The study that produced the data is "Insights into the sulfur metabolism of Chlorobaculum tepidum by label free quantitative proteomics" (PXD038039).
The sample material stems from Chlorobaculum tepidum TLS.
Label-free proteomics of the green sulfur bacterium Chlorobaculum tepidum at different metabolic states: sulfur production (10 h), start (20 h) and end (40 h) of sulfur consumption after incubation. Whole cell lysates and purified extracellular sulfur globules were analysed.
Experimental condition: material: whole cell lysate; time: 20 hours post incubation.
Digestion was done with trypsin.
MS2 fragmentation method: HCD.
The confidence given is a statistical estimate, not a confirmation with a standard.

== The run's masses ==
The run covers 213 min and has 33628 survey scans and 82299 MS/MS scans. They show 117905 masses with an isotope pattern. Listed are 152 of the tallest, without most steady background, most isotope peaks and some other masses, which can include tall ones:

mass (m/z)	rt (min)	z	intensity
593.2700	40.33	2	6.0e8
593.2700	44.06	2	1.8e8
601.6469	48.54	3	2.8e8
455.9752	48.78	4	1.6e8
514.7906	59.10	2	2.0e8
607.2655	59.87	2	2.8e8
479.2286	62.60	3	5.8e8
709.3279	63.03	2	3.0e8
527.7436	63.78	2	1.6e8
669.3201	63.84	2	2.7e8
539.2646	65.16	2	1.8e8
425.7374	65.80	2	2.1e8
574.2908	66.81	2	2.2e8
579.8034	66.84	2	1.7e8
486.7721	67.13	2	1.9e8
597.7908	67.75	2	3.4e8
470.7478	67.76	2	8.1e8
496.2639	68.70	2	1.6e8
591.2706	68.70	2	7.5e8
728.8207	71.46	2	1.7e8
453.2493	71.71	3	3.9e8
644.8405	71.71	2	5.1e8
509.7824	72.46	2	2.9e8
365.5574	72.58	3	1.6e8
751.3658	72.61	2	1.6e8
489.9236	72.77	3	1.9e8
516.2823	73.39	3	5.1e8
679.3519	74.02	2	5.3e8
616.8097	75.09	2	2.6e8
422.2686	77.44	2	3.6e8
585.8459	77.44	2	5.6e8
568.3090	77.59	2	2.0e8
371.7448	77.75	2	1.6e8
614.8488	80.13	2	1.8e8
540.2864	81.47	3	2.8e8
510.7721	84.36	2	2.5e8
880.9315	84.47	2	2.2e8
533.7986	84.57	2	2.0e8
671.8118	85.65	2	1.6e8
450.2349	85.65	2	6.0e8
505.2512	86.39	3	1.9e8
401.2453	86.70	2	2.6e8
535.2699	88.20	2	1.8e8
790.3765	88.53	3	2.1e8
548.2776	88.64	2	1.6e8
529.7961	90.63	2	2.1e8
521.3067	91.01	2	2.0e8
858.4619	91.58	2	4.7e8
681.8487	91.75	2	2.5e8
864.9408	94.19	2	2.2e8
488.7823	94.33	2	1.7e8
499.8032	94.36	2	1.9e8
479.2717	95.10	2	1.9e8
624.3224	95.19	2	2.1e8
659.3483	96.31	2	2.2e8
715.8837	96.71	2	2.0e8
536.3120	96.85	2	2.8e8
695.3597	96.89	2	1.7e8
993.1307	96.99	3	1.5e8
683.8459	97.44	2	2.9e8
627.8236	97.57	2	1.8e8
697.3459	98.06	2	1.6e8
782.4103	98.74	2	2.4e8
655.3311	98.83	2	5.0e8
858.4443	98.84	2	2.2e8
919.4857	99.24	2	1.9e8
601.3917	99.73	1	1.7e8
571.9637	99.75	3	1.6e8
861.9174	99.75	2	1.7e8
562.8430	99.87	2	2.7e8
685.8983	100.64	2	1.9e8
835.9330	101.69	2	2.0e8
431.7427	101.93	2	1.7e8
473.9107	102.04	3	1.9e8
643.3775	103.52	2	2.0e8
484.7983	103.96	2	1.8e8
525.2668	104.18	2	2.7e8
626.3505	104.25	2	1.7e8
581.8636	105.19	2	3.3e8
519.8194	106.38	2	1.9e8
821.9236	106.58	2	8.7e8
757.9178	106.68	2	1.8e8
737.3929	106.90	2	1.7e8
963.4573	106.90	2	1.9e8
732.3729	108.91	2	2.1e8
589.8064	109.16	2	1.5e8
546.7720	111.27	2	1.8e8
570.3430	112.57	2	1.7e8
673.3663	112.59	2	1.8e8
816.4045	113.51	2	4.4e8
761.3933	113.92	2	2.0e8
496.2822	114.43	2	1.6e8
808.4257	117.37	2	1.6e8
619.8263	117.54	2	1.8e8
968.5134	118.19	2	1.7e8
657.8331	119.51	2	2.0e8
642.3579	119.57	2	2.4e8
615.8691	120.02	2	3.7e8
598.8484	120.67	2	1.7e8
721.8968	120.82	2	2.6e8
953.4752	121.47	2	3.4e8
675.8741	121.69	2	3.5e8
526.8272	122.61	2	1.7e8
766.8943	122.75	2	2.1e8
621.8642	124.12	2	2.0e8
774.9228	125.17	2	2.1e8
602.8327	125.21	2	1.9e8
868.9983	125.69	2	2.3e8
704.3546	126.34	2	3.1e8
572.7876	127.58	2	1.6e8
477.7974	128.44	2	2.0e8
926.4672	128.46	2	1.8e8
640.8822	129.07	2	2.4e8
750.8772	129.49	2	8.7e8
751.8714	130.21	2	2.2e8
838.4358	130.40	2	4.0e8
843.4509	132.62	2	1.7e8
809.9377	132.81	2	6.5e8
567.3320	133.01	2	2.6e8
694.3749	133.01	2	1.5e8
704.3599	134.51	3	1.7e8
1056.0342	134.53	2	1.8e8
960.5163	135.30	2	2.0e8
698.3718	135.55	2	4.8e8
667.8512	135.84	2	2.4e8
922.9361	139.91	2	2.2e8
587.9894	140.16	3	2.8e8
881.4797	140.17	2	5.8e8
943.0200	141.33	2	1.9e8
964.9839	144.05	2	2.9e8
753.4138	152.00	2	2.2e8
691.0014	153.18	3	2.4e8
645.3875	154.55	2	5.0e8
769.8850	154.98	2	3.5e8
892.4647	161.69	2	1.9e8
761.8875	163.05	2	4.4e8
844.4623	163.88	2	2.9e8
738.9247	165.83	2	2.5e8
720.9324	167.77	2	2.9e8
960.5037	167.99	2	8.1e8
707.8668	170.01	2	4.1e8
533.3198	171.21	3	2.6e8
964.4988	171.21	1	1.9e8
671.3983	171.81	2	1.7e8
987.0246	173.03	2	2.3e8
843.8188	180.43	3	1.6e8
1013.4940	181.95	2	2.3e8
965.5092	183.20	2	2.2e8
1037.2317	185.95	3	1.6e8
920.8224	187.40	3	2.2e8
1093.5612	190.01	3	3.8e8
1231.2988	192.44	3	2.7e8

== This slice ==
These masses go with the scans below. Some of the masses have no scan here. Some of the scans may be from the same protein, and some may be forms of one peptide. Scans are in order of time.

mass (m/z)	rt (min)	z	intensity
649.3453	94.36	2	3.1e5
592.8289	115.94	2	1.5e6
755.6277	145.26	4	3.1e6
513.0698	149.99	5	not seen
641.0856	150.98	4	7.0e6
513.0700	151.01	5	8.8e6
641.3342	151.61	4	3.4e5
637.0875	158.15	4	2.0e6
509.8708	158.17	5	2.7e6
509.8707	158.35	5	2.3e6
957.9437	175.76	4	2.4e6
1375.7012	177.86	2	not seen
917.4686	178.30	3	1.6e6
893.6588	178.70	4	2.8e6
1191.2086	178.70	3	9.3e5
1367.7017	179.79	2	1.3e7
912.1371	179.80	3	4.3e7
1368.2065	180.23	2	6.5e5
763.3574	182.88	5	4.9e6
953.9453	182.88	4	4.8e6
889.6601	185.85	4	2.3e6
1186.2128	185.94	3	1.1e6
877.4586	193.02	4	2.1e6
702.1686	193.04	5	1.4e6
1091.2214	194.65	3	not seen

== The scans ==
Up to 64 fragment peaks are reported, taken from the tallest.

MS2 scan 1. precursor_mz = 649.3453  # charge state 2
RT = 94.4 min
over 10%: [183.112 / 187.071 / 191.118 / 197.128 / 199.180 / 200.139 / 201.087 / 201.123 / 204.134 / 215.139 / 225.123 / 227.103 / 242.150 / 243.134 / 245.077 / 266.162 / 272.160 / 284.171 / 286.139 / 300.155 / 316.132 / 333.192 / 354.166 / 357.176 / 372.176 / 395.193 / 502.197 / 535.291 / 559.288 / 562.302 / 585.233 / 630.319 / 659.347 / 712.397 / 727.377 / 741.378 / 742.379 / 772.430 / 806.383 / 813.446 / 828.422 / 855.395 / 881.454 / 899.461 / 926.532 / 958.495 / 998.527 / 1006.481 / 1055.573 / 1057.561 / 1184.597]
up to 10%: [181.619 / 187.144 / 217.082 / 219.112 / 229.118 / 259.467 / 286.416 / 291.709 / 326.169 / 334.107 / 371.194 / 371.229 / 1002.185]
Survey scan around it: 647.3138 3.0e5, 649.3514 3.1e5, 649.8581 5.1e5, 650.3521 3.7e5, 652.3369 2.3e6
Putative peptide: IGEVATPAPEWK (near certain, 99%)
From: Ferritin (ftn, Q8KBP5)
Fragment annotation: a3 = 272.160, GEV internal = 286.139, b3 = 300.155, y2 = 333.192, GEVA internal = 357.176, PAPE internal = 395.193, y4 = 559.288, y5 = 630.319, y6 = 727.377, y7 = 828.422, y8-18 = 881.454, y8 = 899.461, y9 = 998.527, y11 = 1184.597

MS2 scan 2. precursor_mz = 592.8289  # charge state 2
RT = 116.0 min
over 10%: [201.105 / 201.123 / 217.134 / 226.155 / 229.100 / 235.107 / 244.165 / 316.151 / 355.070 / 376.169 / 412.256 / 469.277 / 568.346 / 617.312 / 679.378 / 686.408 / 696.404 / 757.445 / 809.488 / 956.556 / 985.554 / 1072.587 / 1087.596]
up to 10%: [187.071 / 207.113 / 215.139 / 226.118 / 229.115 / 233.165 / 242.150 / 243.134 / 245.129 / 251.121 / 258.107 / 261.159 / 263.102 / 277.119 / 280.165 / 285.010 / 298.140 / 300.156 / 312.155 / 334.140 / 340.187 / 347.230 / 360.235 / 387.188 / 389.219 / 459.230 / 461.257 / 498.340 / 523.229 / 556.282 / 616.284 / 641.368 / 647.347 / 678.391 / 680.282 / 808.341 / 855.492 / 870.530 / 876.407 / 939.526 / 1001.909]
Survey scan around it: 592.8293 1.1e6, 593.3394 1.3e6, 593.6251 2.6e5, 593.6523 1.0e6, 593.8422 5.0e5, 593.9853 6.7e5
Putative peptide: PMFLQVGPAPK (near certain, 99%)
From: Ferritin (ftn, Q8KBP5)
Fragment annotation: a2 = 201.105, GPA internal = 226.118, y2-18 = 226.155, b2 = 229.100, FL-28 internal = 233.165, LQ internal = 242.150, y2 = 244.165, FL internal = 261.159, b3 = 376.169, FLQ internal = 389.219, y4 = 412.256, y5 = 469.277, y6 = 568.346, b5 = 617.312, y7-17 = 679.378, y7 = 696.404, y8 = 809.488, y9-17 = 939.526, y9 = 956.556, y10 = 1087.596

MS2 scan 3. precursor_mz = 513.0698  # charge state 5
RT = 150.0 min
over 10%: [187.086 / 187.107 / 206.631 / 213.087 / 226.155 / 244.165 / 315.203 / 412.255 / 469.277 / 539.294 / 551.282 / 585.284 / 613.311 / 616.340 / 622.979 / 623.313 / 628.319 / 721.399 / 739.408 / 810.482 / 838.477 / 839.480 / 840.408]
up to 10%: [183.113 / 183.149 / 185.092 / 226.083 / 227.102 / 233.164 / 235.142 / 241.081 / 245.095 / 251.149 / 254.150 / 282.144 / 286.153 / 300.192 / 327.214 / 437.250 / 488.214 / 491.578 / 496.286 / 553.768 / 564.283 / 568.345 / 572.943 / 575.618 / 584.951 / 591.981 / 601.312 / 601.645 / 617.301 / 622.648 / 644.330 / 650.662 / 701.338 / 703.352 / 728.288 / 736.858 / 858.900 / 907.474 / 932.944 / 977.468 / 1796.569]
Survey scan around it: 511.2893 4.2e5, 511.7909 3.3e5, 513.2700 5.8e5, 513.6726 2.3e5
Against scan 2, the neutral mass is about 1376.67 Da heavier. Shared peaks include that scan's y2, y4, y5 and y6.
Putative peptide: SVLHHEHHQQKPM[Oxidation]FLQVGPAPK (near certain, 99%)
From: Ferritin (ftn, Q8KBP5)
Fragment annotation: b2 = 187.107, y4(2+) = 206.631, y2-18 = 226.155, y5(2+) = 235.142, y2 = 244.165, VGP internal = 254.150, b3 = 300.192, y3 = 315.203, y4 = 412.255, b4 = 437.250, y5 = 469.277, y6 = 568.345, b14(3+) = 584.951, b10(2+) = 617.301, b15(3+) = 622.648, b15(3+) iso1 = 622.979, b15(3+) iso2 = 623.313, b6 = 703.352, b7 = 840.408, b8 = 977.468

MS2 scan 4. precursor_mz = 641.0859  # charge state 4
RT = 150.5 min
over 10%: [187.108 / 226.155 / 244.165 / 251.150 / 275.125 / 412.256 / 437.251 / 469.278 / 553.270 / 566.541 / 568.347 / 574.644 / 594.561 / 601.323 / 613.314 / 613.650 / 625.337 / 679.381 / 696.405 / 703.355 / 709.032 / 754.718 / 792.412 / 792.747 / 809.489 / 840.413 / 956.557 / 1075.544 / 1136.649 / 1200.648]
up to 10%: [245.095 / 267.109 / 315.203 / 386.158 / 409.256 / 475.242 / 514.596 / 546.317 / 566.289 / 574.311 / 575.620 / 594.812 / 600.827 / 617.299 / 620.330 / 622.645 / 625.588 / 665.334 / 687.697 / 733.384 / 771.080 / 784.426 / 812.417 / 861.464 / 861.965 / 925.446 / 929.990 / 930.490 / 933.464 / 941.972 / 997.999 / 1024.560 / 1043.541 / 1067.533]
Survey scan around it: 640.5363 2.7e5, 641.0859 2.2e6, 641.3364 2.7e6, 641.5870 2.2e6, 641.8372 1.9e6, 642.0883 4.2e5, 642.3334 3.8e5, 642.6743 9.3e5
The same neutral mass as scan 3, in a different charge state. Shared peaks include scan 3's b7, b10(2+), b15(3+), y2, y3, y4, y5 and y6.
Putative peptide: SVLHHEHHQQKPM[Oxidation]FLQVGPAPK (near certain, 99%)
From: Ferritin (ftn, Q8KBP5)
Fragment annotation: b2 = 187.108, y2-18 = 226.155, y2 = 244.165, PM[Oxidation] internal = 245.095, LH internal = 251.150, HE internal = 267.109, HH internal = 275.125, y3 = 315.203, a4 = 409.256, y4 = 412.256, b4 = 437.251, y5 = 469.278, a5 = 546.317, b9(2+) = 553.270, y19(4+) = 566.289, y19(4+) iso1 = 566.541, y6 = 568.347, b5 = 574.311, y15(3+) = 574.644, y20(4+) = 594.561, y20(4+) iso1 = 594.812, y11(2+) = 600.827, b10(2+) = 617.299, y16(3+) = 620.330, b15(3+) = 622.645, b16(3+) = 665.334, y7-17 = 679.381, y7 = 696.405, b6 = 703.355, y18(3+) = 709.032, y19(3+) = 754.718, y14-17(2+) = 784.426, y20(3+) = 792.412, y20(3+) iso1 = 792.747, y8 = 809.489, a7 = 812.417, b7 = 840.413, y15(2+) = 861.464, y15(2+) iso1 = 861.965, y16(2+) = 929.990, y16(2+) iso1 = 930.490, b15(2+) = 933.464, y9 = 956.557, b18(2+) = 1075.544, y11-64 = 1136.649, y11 = 1200.648

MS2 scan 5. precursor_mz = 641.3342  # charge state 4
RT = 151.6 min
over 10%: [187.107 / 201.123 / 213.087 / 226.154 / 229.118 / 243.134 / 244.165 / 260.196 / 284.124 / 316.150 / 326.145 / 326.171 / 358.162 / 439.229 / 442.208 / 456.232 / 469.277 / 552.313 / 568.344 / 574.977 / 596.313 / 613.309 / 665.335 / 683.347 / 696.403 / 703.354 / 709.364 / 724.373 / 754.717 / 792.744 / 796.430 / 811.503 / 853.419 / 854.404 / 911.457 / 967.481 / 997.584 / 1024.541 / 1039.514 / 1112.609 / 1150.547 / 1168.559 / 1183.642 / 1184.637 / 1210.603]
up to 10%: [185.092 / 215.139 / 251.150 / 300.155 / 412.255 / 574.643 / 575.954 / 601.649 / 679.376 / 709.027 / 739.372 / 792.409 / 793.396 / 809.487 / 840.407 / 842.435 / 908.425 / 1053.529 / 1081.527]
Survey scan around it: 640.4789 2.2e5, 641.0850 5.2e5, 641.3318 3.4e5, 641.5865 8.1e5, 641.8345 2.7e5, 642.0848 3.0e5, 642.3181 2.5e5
Putative peptide: SVLHHEHHQQKPM[Oxidation]FLQVGPAPK with an M+1 precursor (very likely, 85%)
From: Ferritin (ftn, Q8KBP5)
Fragment annotation: b2 = 187.107, y2-18 = 226.154, y2 = 244.165, y4 = 412.255, y5 = 469.277, y6 = 568.344, y15(3+) = 574.643, y15(3+) iso1 = 574.977, b16(3+) = 665.335, y7-17 = 679.376, y7 = 696.403, b6 = 703.354, y18(3+) = 709.027, y18(3+) iso1 = 709.364, y19(3+) = 754.717, y20(3+) = 792.409, y20(3+) iso1 = 792.744, y8 = 809.487, b7 = 840.407

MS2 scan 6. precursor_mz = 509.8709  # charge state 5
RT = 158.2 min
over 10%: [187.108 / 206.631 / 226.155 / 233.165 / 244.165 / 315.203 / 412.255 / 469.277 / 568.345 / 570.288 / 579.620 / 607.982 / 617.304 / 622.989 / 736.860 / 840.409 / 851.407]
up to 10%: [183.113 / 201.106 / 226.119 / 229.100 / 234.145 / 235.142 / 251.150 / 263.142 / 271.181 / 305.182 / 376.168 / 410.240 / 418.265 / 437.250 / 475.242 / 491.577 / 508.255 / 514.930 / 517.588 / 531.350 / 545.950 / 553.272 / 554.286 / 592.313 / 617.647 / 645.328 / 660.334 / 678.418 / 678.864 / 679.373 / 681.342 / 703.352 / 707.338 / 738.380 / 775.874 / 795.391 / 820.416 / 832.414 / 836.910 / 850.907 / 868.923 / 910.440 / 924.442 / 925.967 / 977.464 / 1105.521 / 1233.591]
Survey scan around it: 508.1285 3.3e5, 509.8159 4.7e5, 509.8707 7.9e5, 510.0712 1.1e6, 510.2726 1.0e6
Compared with scan 3, the neutral mass is about 15.99 Da lighter. The peaks in common include that scan's b8, y2, y3, y4, y4(2+), y5, y5(2+) and y6. Moved by the same mass, divided by the ion's charge: scan 3's b14(3+) to 579.620.
Putative peptide: SVLHHEHHQQKPMFLQVGPAPK (near certain, 99%)
From: Ferritin (ftn, Q8KBP5)
Fragment annotation: b2 = 187.108, PM-28 internal = 201.106, y4(2+) = 206.631, GPA internal = 226.119, y2-18 = 226.155, PM internal = 229.100, y5(2+) = 235.142, y2 = 244.165, LH internal = 251.150, y3 = 315.203, PMF internal = 376.168, y4 = 412.255, b4 = 437.250, y5 = 469.277, b9(2+) = 553.272, y6 = 568.345, b14(3+) = 579.620, y7-17 = 679.373, b11(2+) = 681.342, b6 = 703.352, b13(2+) = 795.391, b7 = 840.409, b14(2+) = 868.923, b8 = 977.464, b9 = 1105.521, b10 = 1233.591

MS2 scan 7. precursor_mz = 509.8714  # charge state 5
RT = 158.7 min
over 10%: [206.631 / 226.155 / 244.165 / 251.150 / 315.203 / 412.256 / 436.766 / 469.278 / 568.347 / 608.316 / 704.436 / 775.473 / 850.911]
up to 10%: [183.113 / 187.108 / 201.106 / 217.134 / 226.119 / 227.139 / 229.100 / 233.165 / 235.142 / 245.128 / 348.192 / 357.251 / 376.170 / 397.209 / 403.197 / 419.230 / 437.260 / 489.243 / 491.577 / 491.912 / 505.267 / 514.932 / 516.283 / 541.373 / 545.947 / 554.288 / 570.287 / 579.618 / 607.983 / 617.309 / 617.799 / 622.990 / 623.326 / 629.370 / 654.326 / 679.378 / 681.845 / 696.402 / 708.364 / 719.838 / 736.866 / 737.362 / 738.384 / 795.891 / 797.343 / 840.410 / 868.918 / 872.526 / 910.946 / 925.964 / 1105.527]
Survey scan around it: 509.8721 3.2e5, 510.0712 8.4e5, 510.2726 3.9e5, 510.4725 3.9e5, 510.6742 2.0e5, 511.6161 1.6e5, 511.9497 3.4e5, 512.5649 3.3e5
Same precursor as scan 6. Recurring here: that scan's b14(3+), y2, y3, y4, y4(2+), y5, y5(2+) and y6.
Putative peptide: SVLHHEHHQQKPMFLQVGPAPK (near certain, 99%)
From: Ferritin (ftn, Q8KBP5)
Fragment annotation: b2 = 187.108, PM-28 internal = 201.106, y4(2+) = 206.631, GPA internal = 226.119, y2-18 = 226.155, y2-17 = 227.139, PM internal = 229.100, y5(2+) = 235.142, y2 = 244.165, LH internal = 251.150, y3 = 315.203, PMF internal = 376.170, y4 = 412.256, y5 = 469.278, b8(2+) = 489.243, y6 = 568.347, b14(3+) = 579.618, PMFLQ internal = 617.309, y7-17 = 679.378, y7 = 696.402, b7 = 840.410, b14(2+) = 868.918, b9 = 1105.527

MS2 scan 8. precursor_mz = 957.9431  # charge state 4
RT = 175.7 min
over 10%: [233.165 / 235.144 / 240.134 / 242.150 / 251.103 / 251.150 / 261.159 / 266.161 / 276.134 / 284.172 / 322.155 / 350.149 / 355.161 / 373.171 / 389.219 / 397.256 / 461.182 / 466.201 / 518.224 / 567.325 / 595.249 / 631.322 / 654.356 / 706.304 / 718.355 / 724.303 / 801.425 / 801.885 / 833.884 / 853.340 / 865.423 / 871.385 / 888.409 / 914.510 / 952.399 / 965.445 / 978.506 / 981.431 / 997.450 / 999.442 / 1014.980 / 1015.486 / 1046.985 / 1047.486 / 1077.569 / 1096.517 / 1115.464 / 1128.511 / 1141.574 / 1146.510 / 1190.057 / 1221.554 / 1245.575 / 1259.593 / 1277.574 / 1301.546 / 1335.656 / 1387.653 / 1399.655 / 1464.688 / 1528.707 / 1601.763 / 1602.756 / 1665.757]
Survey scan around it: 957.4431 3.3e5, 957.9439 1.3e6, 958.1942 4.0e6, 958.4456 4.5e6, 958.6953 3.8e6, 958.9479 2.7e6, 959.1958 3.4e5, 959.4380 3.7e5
Putative peptide: EKDYSTFQFLQWYVAEQHEEEYLFSSM[Oxidation]LHK (near certain, 99%)
From: Ferritin (ftn, Q8KBP5)
Fragment annotation: FL-28 internal = 233.165, b2-18 = 240.134, LQ internal = 242.150, YS internal = 251.103, LH internal = 251.150, FL internal = 261.159, y2-18 = 266.161, FQ internal = 276.134, y2 = 284.172, WY-28 internal = 322.155, WY internal = 350.149, b3-18 = 355.161, b3 = 373.171, QFL internal = 389.219, y3 = 397.256, AEQH internal = 466.201, b4-18 = 518.224, y5-64 = 567.325, y5 = 631.322, y6-64 = 654.356, b6-18 = 706.304, y6 = 718.355, y7-64 = 801.425, y7 = 865.423, b7 = 871.385, y14-18(2+) = 888.409, y8-64 = 914.510, y16-64(2+) = 965.445, y8 = 978.506, b8-18 = 981.431, y16(2+) = 997.450, b8 = 999.442, y17-64(2+) = 1014.980, y17-64(2+) iso1 = 1015.486, y17(2+) = 1046.985, y17(2+) iso1 = 1047.486, y9-64 = 1077.569, y18-64(2+) = 1096.517, y18(2+) = 1128.511, y9 = 1141.574, b9 = 1146.510, y19(2+) = 1221.554, b10 = 1259.593, y11-64 = 1335.656, b11 = 1387.653, y11 = 1399.655, y12 = 1528.707, y13-64 = 1601.763, y13-64 iso1 = 1602.756, y13 = 1665.757

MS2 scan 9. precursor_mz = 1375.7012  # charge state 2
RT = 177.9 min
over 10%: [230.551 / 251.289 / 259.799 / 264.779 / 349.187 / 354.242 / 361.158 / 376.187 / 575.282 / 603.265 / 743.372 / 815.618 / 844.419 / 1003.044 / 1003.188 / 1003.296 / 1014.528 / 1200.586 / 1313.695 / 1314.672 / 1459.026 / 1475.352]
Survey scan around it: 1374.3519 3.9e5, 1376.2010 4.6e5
Putative peptide: LFDYINETGSLALIGEVATPAPEW[Oxidation]K (toss-up, 40%)
From: Ferritin (ftn, Q8KBP5), if the peptide is right
Fragment annotation: y2 = 349.187, b3 = 376.187, y4 = 575.282, y6 = 743.372, y7 = 844.419, y9 = 1014.528, y11 = 1200.586

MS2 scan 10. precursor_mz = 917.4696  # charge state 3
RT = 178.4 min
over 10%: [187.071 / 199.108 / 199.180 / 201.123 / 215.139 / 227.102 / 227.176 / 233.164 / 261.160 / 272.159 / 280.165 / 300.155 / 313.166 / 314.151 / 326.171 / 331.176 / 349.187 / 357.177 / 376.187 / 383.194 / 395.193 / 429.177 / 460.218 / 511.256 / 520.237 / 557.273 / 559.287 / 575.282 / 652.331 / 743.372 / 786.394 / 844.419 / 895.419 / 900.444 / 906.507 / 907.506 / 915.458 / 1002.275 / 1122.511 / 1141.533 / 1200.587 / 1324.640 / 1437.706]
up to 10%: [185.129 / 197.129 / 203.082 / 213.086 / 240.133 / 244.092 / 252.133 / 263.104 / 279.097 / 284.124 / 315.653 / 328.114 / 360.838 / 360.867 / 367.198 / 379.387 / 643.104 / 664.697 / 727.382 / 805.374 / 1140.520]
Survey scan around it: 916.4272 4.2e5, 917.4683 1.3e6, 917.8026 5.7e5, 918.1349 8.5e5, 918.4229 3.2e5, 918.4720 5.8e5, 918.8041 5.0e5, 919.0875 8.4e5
Putative peptide: LFDYINETGSLALIGEVATPAPEW[Oxidation]K (toss-up, 60%)
From: Ferritin (ftn, Q8KBP5), if the peptide is right
Fragment annotation: LA internal = 185.129, GE internal = 187.071, TP internal = 199.108, LI-28 internal = 199.180, SL internal = 201.123, PE internal = 227.102, LI internal = 227.176, a2 = 233.164, NE internal = 244.092, b2 = 261.160, FD internal = 263.104, SLA internal = 272.159, DY internal = 279.097, IGE internal = 300.155, y2-18 = 331.176, y2 = 349.187, INE internal = 357.177, TPAP internal = 367.198, b3 = 376.187, PAPE internal = 395.193, PEW[Oxidation] internal = 429.177, y3-18 = 460.218, YINE internal = 520.237, y4-18 = 557.273, y4 = 575.282, b5 = 652.331, y6 = 743.372, y7 = 844.419, b7 = 895.419, y8 = 915.458, b10-18 = 1122.511, b10 = 1140.520, b10 iso1 = 1141.533, y11 = 1200.587, b12 = 1324.640

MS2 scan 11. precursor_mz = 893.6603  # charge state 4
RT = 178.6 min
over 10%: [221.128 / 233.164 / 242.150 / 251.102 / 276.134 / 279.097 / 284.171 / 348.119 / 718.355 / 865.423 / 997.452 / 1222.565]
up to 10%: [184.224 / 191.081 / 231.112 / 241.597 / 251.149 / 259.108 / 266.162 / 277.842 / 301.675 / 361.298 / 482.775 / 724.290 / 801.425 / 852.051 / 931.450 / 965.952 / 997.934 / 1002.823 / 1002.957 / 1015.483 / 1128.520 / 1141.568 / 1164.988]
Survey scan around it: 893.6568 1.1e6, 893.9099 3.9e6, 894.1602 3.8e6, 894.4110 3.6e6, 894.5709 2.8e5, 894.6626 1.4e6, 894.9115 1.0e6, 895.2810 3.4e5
Compared with scan 8, the neutral mass is about 257.13 Da lighter. The peaks in common include scan 8's y2, y6, y7, y9, y16(2+) and y18(2+).
Putative peptide: DYSTFQFLQWYVAEQHEEEYLFSSM[Oxidation]LHK (very likely, 90%)
From: Ferritin (ftn, Q8KBP5)
Fragment annotation: LQ internal = 242.150, a2 = 251.102, LH internal = 251.149, y2-18 = 266.162, FQ internal = 276.134, b2 = 279.097, y2 = 284.171, b3-18 = 348.119, y6 = 718.355, b6-18 = 724.290, y7-64 = 801.425, y7 = 865.423, y16(2+) = 997.452, y18(2+) = 1128.520, y9 = 1141.568

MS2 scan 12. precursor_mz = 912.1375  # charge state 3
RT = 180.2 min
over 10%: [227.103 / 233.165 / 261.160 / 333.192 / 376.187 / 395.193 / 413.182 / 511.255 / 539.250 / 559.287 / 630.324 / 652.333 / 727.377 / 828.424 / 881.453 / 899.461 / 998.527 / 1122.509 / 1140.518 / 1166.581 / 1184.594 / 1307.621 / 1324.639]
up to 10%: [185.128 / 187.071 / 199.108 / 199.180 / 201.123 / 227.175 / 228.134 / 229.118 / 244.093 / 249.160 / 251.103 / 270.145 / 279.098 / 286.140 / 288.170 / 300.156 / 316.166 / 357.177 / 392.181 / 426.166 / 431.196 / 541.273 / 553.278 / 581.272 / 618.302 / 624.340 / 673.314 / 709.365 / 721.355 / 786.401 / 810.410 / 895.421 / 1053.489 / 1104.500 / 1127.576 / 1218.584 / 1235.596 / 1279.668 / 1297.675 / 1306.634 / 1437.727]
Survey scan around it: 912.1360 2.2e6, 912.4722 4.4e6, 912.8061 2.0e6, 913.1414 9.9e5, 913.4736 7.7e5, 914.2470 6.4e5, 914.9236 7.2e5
Relative to scan 1, the neutral mass is about 1436.71 Da heavier. Recurring here: scan 1's y2, y4, y5, y6, y7, y8, y9 and y11.
Putative peptide: LFDYINETGSLALIGEVATPAPEWK (near certain, 99%)
From: Ferritin (ftn, Q8KBP5)
Fragment annotation: LA internal = 185.128, GE internal = 187.071, TP internal = 199.108, LI-28 internal = 199.180, SL internal = 201.123, PE internal = 227.103, LI internal = 227.175, IN internal = 228.134, EV internal = 229.118, a2 = 233.165, NE internal = 244.093, DY-28 internal = 251.103, b2 = 261.160, ATP internal = 270.145, DY internal = 279.098, GEV internal = 286.140, IGE internal = 300.156, y2-17 = 316.166, y2 = 333.192, INE internal = 357.177, b3 = 376.187, DYI internal = 392.181, PAPE internal = 395.193, PEW internal = 413.182, FDY internal = 426.166, a4 = 511.255, b4 = 539.250, y4-18 = 541.273, y4 = 559.287, PAPEW internal = 581.272, a5 = 624.340, y5 = 630.324, b5 = 652.333, y6-18 = 709.365, y6 = 727.377, y7-18 = 810.410, y7 = 828.424, y8-18 = 881.453, b7 = 895.421, y8 = 899.461, y9 = 998.527, b9 = 1053.489, b10-18 = 1122.509, y10 = 1127.576, b10 = 1140.518, y11-18 = 1166.581, y11 = 1184.594, b11-18 = 1235.596, y12-18 = 1279.668, y12 = 1297.675, b12-18 = 1306.634, b12-17 = 1307.621, b12 = 1324.639, b13 = 1437.727

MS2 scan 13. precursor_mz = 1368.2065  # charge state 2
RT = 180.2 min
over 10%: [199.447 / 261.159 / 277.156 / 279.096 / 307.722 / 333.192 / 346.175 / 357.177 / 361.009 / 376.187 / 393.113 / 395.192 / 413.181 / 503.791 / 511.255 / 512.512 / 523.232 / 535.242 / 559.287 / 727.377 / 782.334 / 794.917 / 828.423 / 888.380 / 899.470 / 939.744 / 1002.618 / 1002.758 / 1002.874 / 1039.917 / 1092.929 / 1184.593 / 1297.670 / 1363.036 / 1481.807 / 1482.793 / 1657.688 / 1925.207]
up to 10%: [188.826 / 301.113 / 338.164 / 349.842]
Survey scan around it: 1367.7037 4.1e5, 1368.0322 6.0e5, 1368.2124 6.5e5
Putative peptide: LFDYINETGSLALIGEVATPAPEWK with an M+1 precursor (very likely, 90%)
From: Ferritin (ftn, Q8KBP5)
Fragment annotation: b2 = 261.159, YI internal = 277.156, DY internal = 279.096, y2 = 333.192, INE internal = 357.177, b3 = 376.187, PAPE internal = 395.192, PEW internal = 413.181, y4 = 559.287, y6 = 727.377, y7 = 828.423, y11 = 1184.593, y12 = 1297.670, y14 = 1481.807

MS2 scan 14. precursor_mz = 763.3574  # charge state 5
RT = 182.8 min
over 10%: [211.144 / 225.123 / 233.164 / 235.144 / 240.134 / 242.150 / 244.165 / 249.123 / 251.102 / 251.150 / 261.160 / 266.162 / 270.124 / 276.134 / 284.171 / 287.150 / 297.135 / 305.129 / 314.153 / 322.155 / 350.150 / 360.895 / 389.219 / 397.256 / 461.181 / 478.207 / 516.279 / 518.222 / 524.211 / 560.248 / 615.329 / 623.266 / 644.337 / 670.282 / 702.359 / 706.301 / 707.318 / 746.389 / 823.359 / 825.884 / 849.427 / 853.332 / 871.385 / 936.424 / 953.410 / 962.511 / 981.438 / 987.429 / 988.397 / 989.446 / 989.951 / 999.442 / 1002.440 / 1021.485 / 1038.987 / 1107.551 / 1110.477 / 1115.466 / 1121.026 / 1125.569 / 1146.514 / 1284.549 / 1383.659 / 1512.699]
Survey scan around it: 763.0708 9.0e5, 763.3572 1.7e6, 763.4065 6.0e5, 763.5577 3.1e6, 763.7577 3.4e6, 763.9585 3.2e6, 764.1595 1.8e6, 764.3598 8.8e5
Compared with scan 8, this peptide measures about 15.99 Da lighter. Shared peaks include scan 8's b7, b8, b9, y2 and y3. Moved by the same mass: scan 8's y5 to 615.329, y6 to 702.359, y7 to 849.427, y8 to 962.511, y9 to 1125.569.
Putative peptide: EKDYSTFQFLQWYVAEQHEEEYLFSSMLHK (near certain, 99%)
From: Ferritin (ftn, Q8KBP5)
Fragment annotation: FL-28 internal = 233.164, b2-18 = 240.134, LQ internal = 242.150, TF internal = 249.123, YS internal = 251.102, LH internal = 251.150, FL internal = 261.160, y2-18 = 266.162, FQ internal = 276.134, y2 = 284.171, WY-28 internal = 322.155, WY internal = 350.150, QFL internal = 389.219, y3 = 397.256, QWY internal = 478.207, b4-18 = 518.222, EQHE internal = 524.211, y5 = 615.329, b5 = 623.266, y6 = 702.359, b6-18 = 706.301, y7 = 849.427, b7 = 871.385, y8 = 962.511, b8-18 = 981.438, y16(2+) = 989.446, y16(2+) iso1 = 989.951, b8 = 999.442, y17(2+) = 1038.987, y9 = 1125.569, b9 = 1146.514, y11 = 1383.659, y12 = 1512.699

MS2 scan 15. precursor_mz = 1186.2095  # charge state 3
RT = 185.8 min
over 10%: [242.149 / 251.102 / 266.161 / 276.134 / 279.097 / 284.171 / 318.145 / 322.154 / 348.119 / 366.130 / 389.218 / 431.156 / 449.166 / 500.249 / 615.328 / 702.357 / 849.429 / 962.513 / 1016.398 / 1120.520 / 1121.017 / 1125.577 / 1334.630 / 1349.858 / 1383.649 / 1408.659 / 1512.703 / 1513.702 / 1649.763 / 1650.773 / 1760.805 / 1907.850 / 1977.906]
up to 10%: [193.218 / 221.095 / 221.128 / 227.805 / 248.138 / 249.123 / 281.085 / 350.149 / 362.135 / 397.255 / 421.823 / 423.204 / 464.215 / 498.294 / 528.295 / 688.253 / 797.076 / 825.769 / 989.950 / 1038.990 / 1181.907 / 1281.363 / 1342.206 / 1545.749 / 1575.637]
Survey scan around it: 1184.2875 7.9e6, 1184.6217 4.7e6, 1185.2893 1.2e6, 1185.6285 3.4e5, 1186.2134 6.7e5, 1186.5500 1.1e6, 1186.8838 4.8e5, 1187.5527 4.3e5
Relative to scan 14, this peptide measures about 256.14 Da lighter. Shared peaks include scan 14's y5, y6, y7, y8, y9, y11, y12 and y17(2+).
Putative peptide: DYSTFQFLQ[Deamidated]WYVAEQHEEEYLFSSMLHK (toss-up, 50%); else DYSTFQFLQWYVAEQHEEEYLFSSMLHK with an M+1 precursor (long shot, 35%); else DYSTFQFLQWYVAEQ[Deamidated]HEEEYLFSSMLHK (long shot, 5%)
From: Ferritin (ftn, Q8KBP5)
Fragment annotation (top candidate): TF-28 internal = 221.128, FQ-28 internal = 248.138, TF internal = 249.123, a2 = 251.102, y2-18 = 266.161, FQ internal = 276.134, b2 = 279.097, y2 = 284.171, WY-28 internal = 322.154, b3-18 = 348.119, WY internal = 350.149, b3 = 366.130, QFL internal = 389.218, y3 = 397.255, FQF internal = 423.204, b4-18 = 449.166, STFQ internal = 464.215, y4 = 528.295, y5 = 615.328, y6 = 702.357, y7 = 849.429, y8 = 962.513, y17(2+) = 1038.990, y18(2+) = 1120.520, y18(2+) iso1 = 1121.017, y9 = 1125.577, y21(2+) = 1334.630, y11 = 1383.649, y12 = 1512.703, y12 iso1 = 1513.702, y13 = 1649.763, y13 iso1 = 1650.773, y14-17 = 1760.805, b15 = 1907.850, y16 = 1977.906

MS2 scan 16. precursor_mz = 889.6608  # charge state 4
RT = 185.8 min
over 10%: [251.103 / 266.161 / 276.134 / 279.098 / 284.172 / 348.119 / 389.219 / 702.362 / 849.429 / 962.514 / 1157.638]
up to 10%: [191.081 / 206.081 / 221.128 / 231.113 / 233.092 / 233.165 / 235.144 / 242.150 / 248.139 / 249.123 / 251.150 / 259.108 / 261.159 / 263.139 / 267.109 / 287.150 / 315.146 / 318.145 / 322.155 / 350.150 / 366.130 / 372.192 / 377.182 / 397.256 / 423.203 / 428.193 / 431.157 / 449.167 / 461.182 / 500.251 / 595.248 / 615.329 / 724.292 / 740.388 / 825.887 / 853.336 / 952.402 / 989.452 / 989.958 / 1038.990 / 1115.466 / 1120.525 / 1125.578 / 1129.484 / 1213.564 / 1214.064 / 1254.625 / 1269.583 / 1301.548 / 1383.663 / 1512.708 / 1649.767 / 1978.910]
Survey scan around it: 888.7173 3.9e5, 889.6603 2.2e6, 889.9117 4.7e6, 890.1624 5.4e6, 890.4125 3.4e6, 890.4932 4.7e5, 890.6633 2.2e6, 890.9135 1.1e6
Compared with scan 11, this peptide measures about 16.00 Da lighter. The peaks in common include scan 11's b2 and y2. Shifted by that mass, divided by the ion's charge: scan 11's y6 to 702.362, y7 to 849.429, y9 to 1125.578, y16(2+) to 989.452, y18(2+) to 1120.525.
Putative peptide: DYSTFQFLQWYVAEQHEEEYLFSSMLHK (near certain, 99%)
From: Ferritin (ftn, Q8KBP5)
Fragment annotation: TF-28 internal = 221.128, TF-18 internal = 231.113, FL-28 internal = 233.165, YV-28 internal = 235.144, LQ internal = 242.150, FQ-28 internal = 248.139, TF internal = 249.123, a2 = 251.103, LH internal = 251.150, FL internal = 261.159, YV internal = 263.139, y2-18 = 266.161, HE internal = 267.109, FQ internal = 276.134, b2 = 279.098, y2 = 284.172, QW-28 internal = 287.150, QW internal = 315.146, WY-28 internal = 322.155, b3-18 = 348.119, WY internal = 350.150, b3 = 366.130, TFQ internal = 377.182, QFL internal = 389.219, y3 = 397.256, FQF internal = 423.203, b4-18 = 449.167, y5 = 615.329, y6 = 702.362, b6-18 = 724.292, y7 = 849.429, y8 = 962.514, y16(2+) = 989.452, y16(2+) iso1 = 989.958, y17(2+) = 1038.990, y18(2+) = 1120.525, y9 = 1125.578, y19(2+) = 1213.564, y19(2+) iso1 = 1214.064, y10 = 1254.625, y11 = 1383.663, y12 = 1512.708, b13 = 1649.767

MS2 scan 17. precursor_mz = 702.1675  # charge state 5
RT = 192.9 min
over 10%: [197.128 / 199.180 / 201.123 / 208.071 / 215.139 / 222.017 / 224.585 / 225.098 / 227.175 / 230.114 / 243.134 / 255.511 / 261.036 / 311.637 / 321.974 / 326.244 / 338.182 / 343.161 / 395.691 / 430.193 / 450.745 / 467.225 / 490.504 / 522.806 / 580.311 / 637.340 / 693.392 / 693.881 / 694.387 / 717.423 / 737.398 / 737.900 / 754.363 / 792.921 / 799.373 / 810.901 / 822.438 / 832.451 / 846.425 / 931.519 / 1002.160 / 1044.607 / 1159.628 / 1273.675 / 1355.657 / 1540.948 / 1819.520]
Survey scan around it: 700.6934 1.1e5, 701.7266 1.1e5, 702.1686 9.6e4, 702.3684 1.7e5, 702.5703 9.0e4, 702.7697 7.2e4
Putative peptide: SHIELLEAAYNHELAITQSINDLVDTALREK (near certain, 99%)
From: Ferritin (ftn, Q8KBP5)
Fragment annotation: IT-18 internal = 197.128, LL-28 internal = 199.180, SI internal = 201.123, IT internal = 215.139, b2 = 225.098, LL internal = 227.175, TQ internal = 230.114, IE internal = 243.134, b3 = 338.182, IND internal = 343.161, SIND internal = 430.193, b4 = 467.225, y9(2+) = 522.806, b5 = 580.311, y11(2+) = 637.340, b6 = 693.392, y12(2+) = 693.881, y12(2+) iso1 = 694.387, y6 = 717.423, y13(2+) = 737.398, y13(2+) iso1 = 737.900, b13(2+) = 754.363, y14-17(2+) = 792.921, b14(2+) = 810.901, b7 = 822.438, y7 = 832.451, b15(2+) = 846.425, y8 = 931.519, y9 = 1044.607, y10 = 1159.628, y11 = 1273.675

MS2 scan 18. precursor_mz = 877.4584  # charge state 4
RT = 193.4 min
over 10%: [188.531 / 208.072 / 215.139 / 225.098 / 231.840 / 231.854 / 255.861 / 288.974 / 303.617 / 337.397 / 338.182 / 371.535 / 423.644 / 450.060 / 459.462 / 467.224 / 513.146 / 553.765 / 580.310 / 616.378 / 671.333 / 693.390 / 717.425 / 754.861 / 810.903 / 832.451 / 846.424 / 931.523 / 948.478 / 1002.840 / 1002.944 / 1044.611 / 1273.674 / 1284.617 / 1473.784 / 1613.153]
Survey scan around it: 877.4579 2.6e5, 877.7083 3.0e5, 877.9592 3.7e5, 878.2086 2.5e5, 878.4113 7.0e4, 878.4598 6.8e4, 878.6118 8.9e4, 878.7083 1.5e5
The same neutral mass as scan 17, in a different charge state. Recurring here: that scan's b6, b14(2+), b15(2+), y6, y7, y8, y9 and y11.
Putative peptide: SHIELLEAAYNHELAITQSINDLVDTALREK (very likely, 90%)
From: Ferritin (ftn, Q8KBP5)
Fragment annotation: IT internal = 215.139, b2 = 225.098, b3 = 338.182, b4 = 467.224, b5 = 580.310, y5 = 616.378, b6 = 693.390, y6 = 717.425, b14(2+) = 810.903, y7 = 832.451, b15(2+) = 846.424, y8 = 931.523, y9 = 1044.611, y11 = 1273.674, y13 = 1473.784

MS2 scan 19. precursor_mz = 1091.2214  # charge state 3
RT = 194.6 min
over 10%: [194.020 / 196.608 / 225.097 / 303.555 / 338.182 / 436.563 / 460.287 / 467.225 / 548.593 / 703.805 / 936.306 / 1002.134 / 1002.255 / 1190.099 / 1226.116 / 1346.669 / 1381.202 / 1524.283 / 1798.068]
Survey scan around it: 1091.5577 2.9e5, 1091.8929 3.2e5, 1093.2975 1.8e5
Putative peptide: SHIELLEAAYNHELAITQSINDLVDTALR with a sodium ion in place of a proton (+21.982 Da); the site is not settled (toss-up, 40%)
From: Ferritin (ftn, Q8KBP5), if the peptide is right
Fragment annotation: b2 = 225.097, b3 = 338.182, y4 = 460.287, b4 = 467.225, y21(2+) = 1190.099, y24(2+) = 1346.669, y27(2+) = 1524.283

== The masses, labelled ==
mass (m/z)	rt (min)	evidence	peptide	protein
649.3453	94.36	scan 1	IGEVATPAPEWK	ftn
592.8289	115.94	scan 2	PMFLQVGPAPK	ftn
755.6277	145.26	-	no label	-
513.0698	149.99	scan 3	SVLHHEHHQQKPM[Oxidation]FLQVGPAPK	ftn
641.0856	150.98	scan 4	SVLHHEHHQQKPM[Oxidation]FLQVGPAPK	ftn
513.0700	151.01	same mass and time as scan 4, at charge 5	SVLHHEHHQQKPM[Oxidation]FLQVGPAPK	ftn
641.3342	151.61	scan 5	SVLHHEHHQQKPM[Oxidation]FLQVGPAPK with an M+1 precursor	ftn
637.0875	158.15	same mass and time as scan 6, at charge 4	SVLHHEHHQQKPMFLQVGPAPK	ftn
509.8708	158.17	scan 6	SVLHHEHHQQKPMFLQVGPAPK	ftn
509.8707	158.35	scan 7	SVLHHEHHQQKPMFLQVGPAPK	ftn
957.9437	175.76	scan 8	EKDYSTFQFLQWYVAEQHEEEYLFSSM[Oxidation]LHK	ftn
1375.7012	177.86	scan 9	LFDYINETGSLALIGEVATPAPEW[Oxidation]K (only a guess)	ftn, if the peptide is right
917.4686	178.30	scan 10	LFDYINETGSLALIGEVATPAPEW[Oxidation]K (uncertain)	ftn, if the peptide is right
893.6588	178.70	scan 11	DYSTFQFLQWYVAEQHEEEYLFSSM[Oxidation]LHK	ftn
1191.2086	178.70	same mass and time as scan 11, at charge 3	DYSTFQFLQWYVAEQHEEEYLFSSM[Oxidation]LHK	ftn
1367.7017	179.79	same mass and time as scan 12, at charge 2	LFDYINETGSLALIGEVATPAPEWK	ftn
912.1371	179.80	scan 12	LFDYINETGSLALIGEVATPAPEWK	ftn
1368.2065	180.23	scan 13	LFDYINETGSLALIGEVATPAPEWK with an M+1 precursor	ftn
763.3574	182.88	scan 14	EKDYSTFQFLQWYVAEQHEEEYLFSSMLHK	ftn
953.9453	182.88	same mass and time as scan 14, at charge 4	EKDYSTFQFLQWYVAEQHEEEYLFSSMLHK	ftn
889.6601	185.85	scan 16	DYSTFQFLQWYVAEQHEEEYLFSSMLHK	ftn
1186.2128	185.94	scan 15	DYSTFQFLQ[Deamidated]WYVAEQHEEEYLFSSMLHK (modification uncertain)	ftn
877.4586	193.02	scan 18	SHIELLEAAYNHELAITQSINDLVDTALREK	ftn
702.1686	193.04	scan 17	SHIELLEAAYNHELAITQSINDLVDTALREK	ftn
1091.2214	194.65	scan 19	SHIELLEAAYNHELAITQSINDLVDTALR plus a sodium ion in place of a proton (+21.982 Da), site not determined (only a guess)	ftn, if the peptide is right

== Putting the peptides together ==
- Scans 1, 2, 3, 4, 5, 6, 7, 8, 11, 12, 13, 14, 15, 16, 17 and 18: 7 peptides of Ferritin (ftn, Q8KBP5). These scans cover residues 57-140 and 162-183 of its 203 residues. Scans 9, 10 and 19 may belong here too.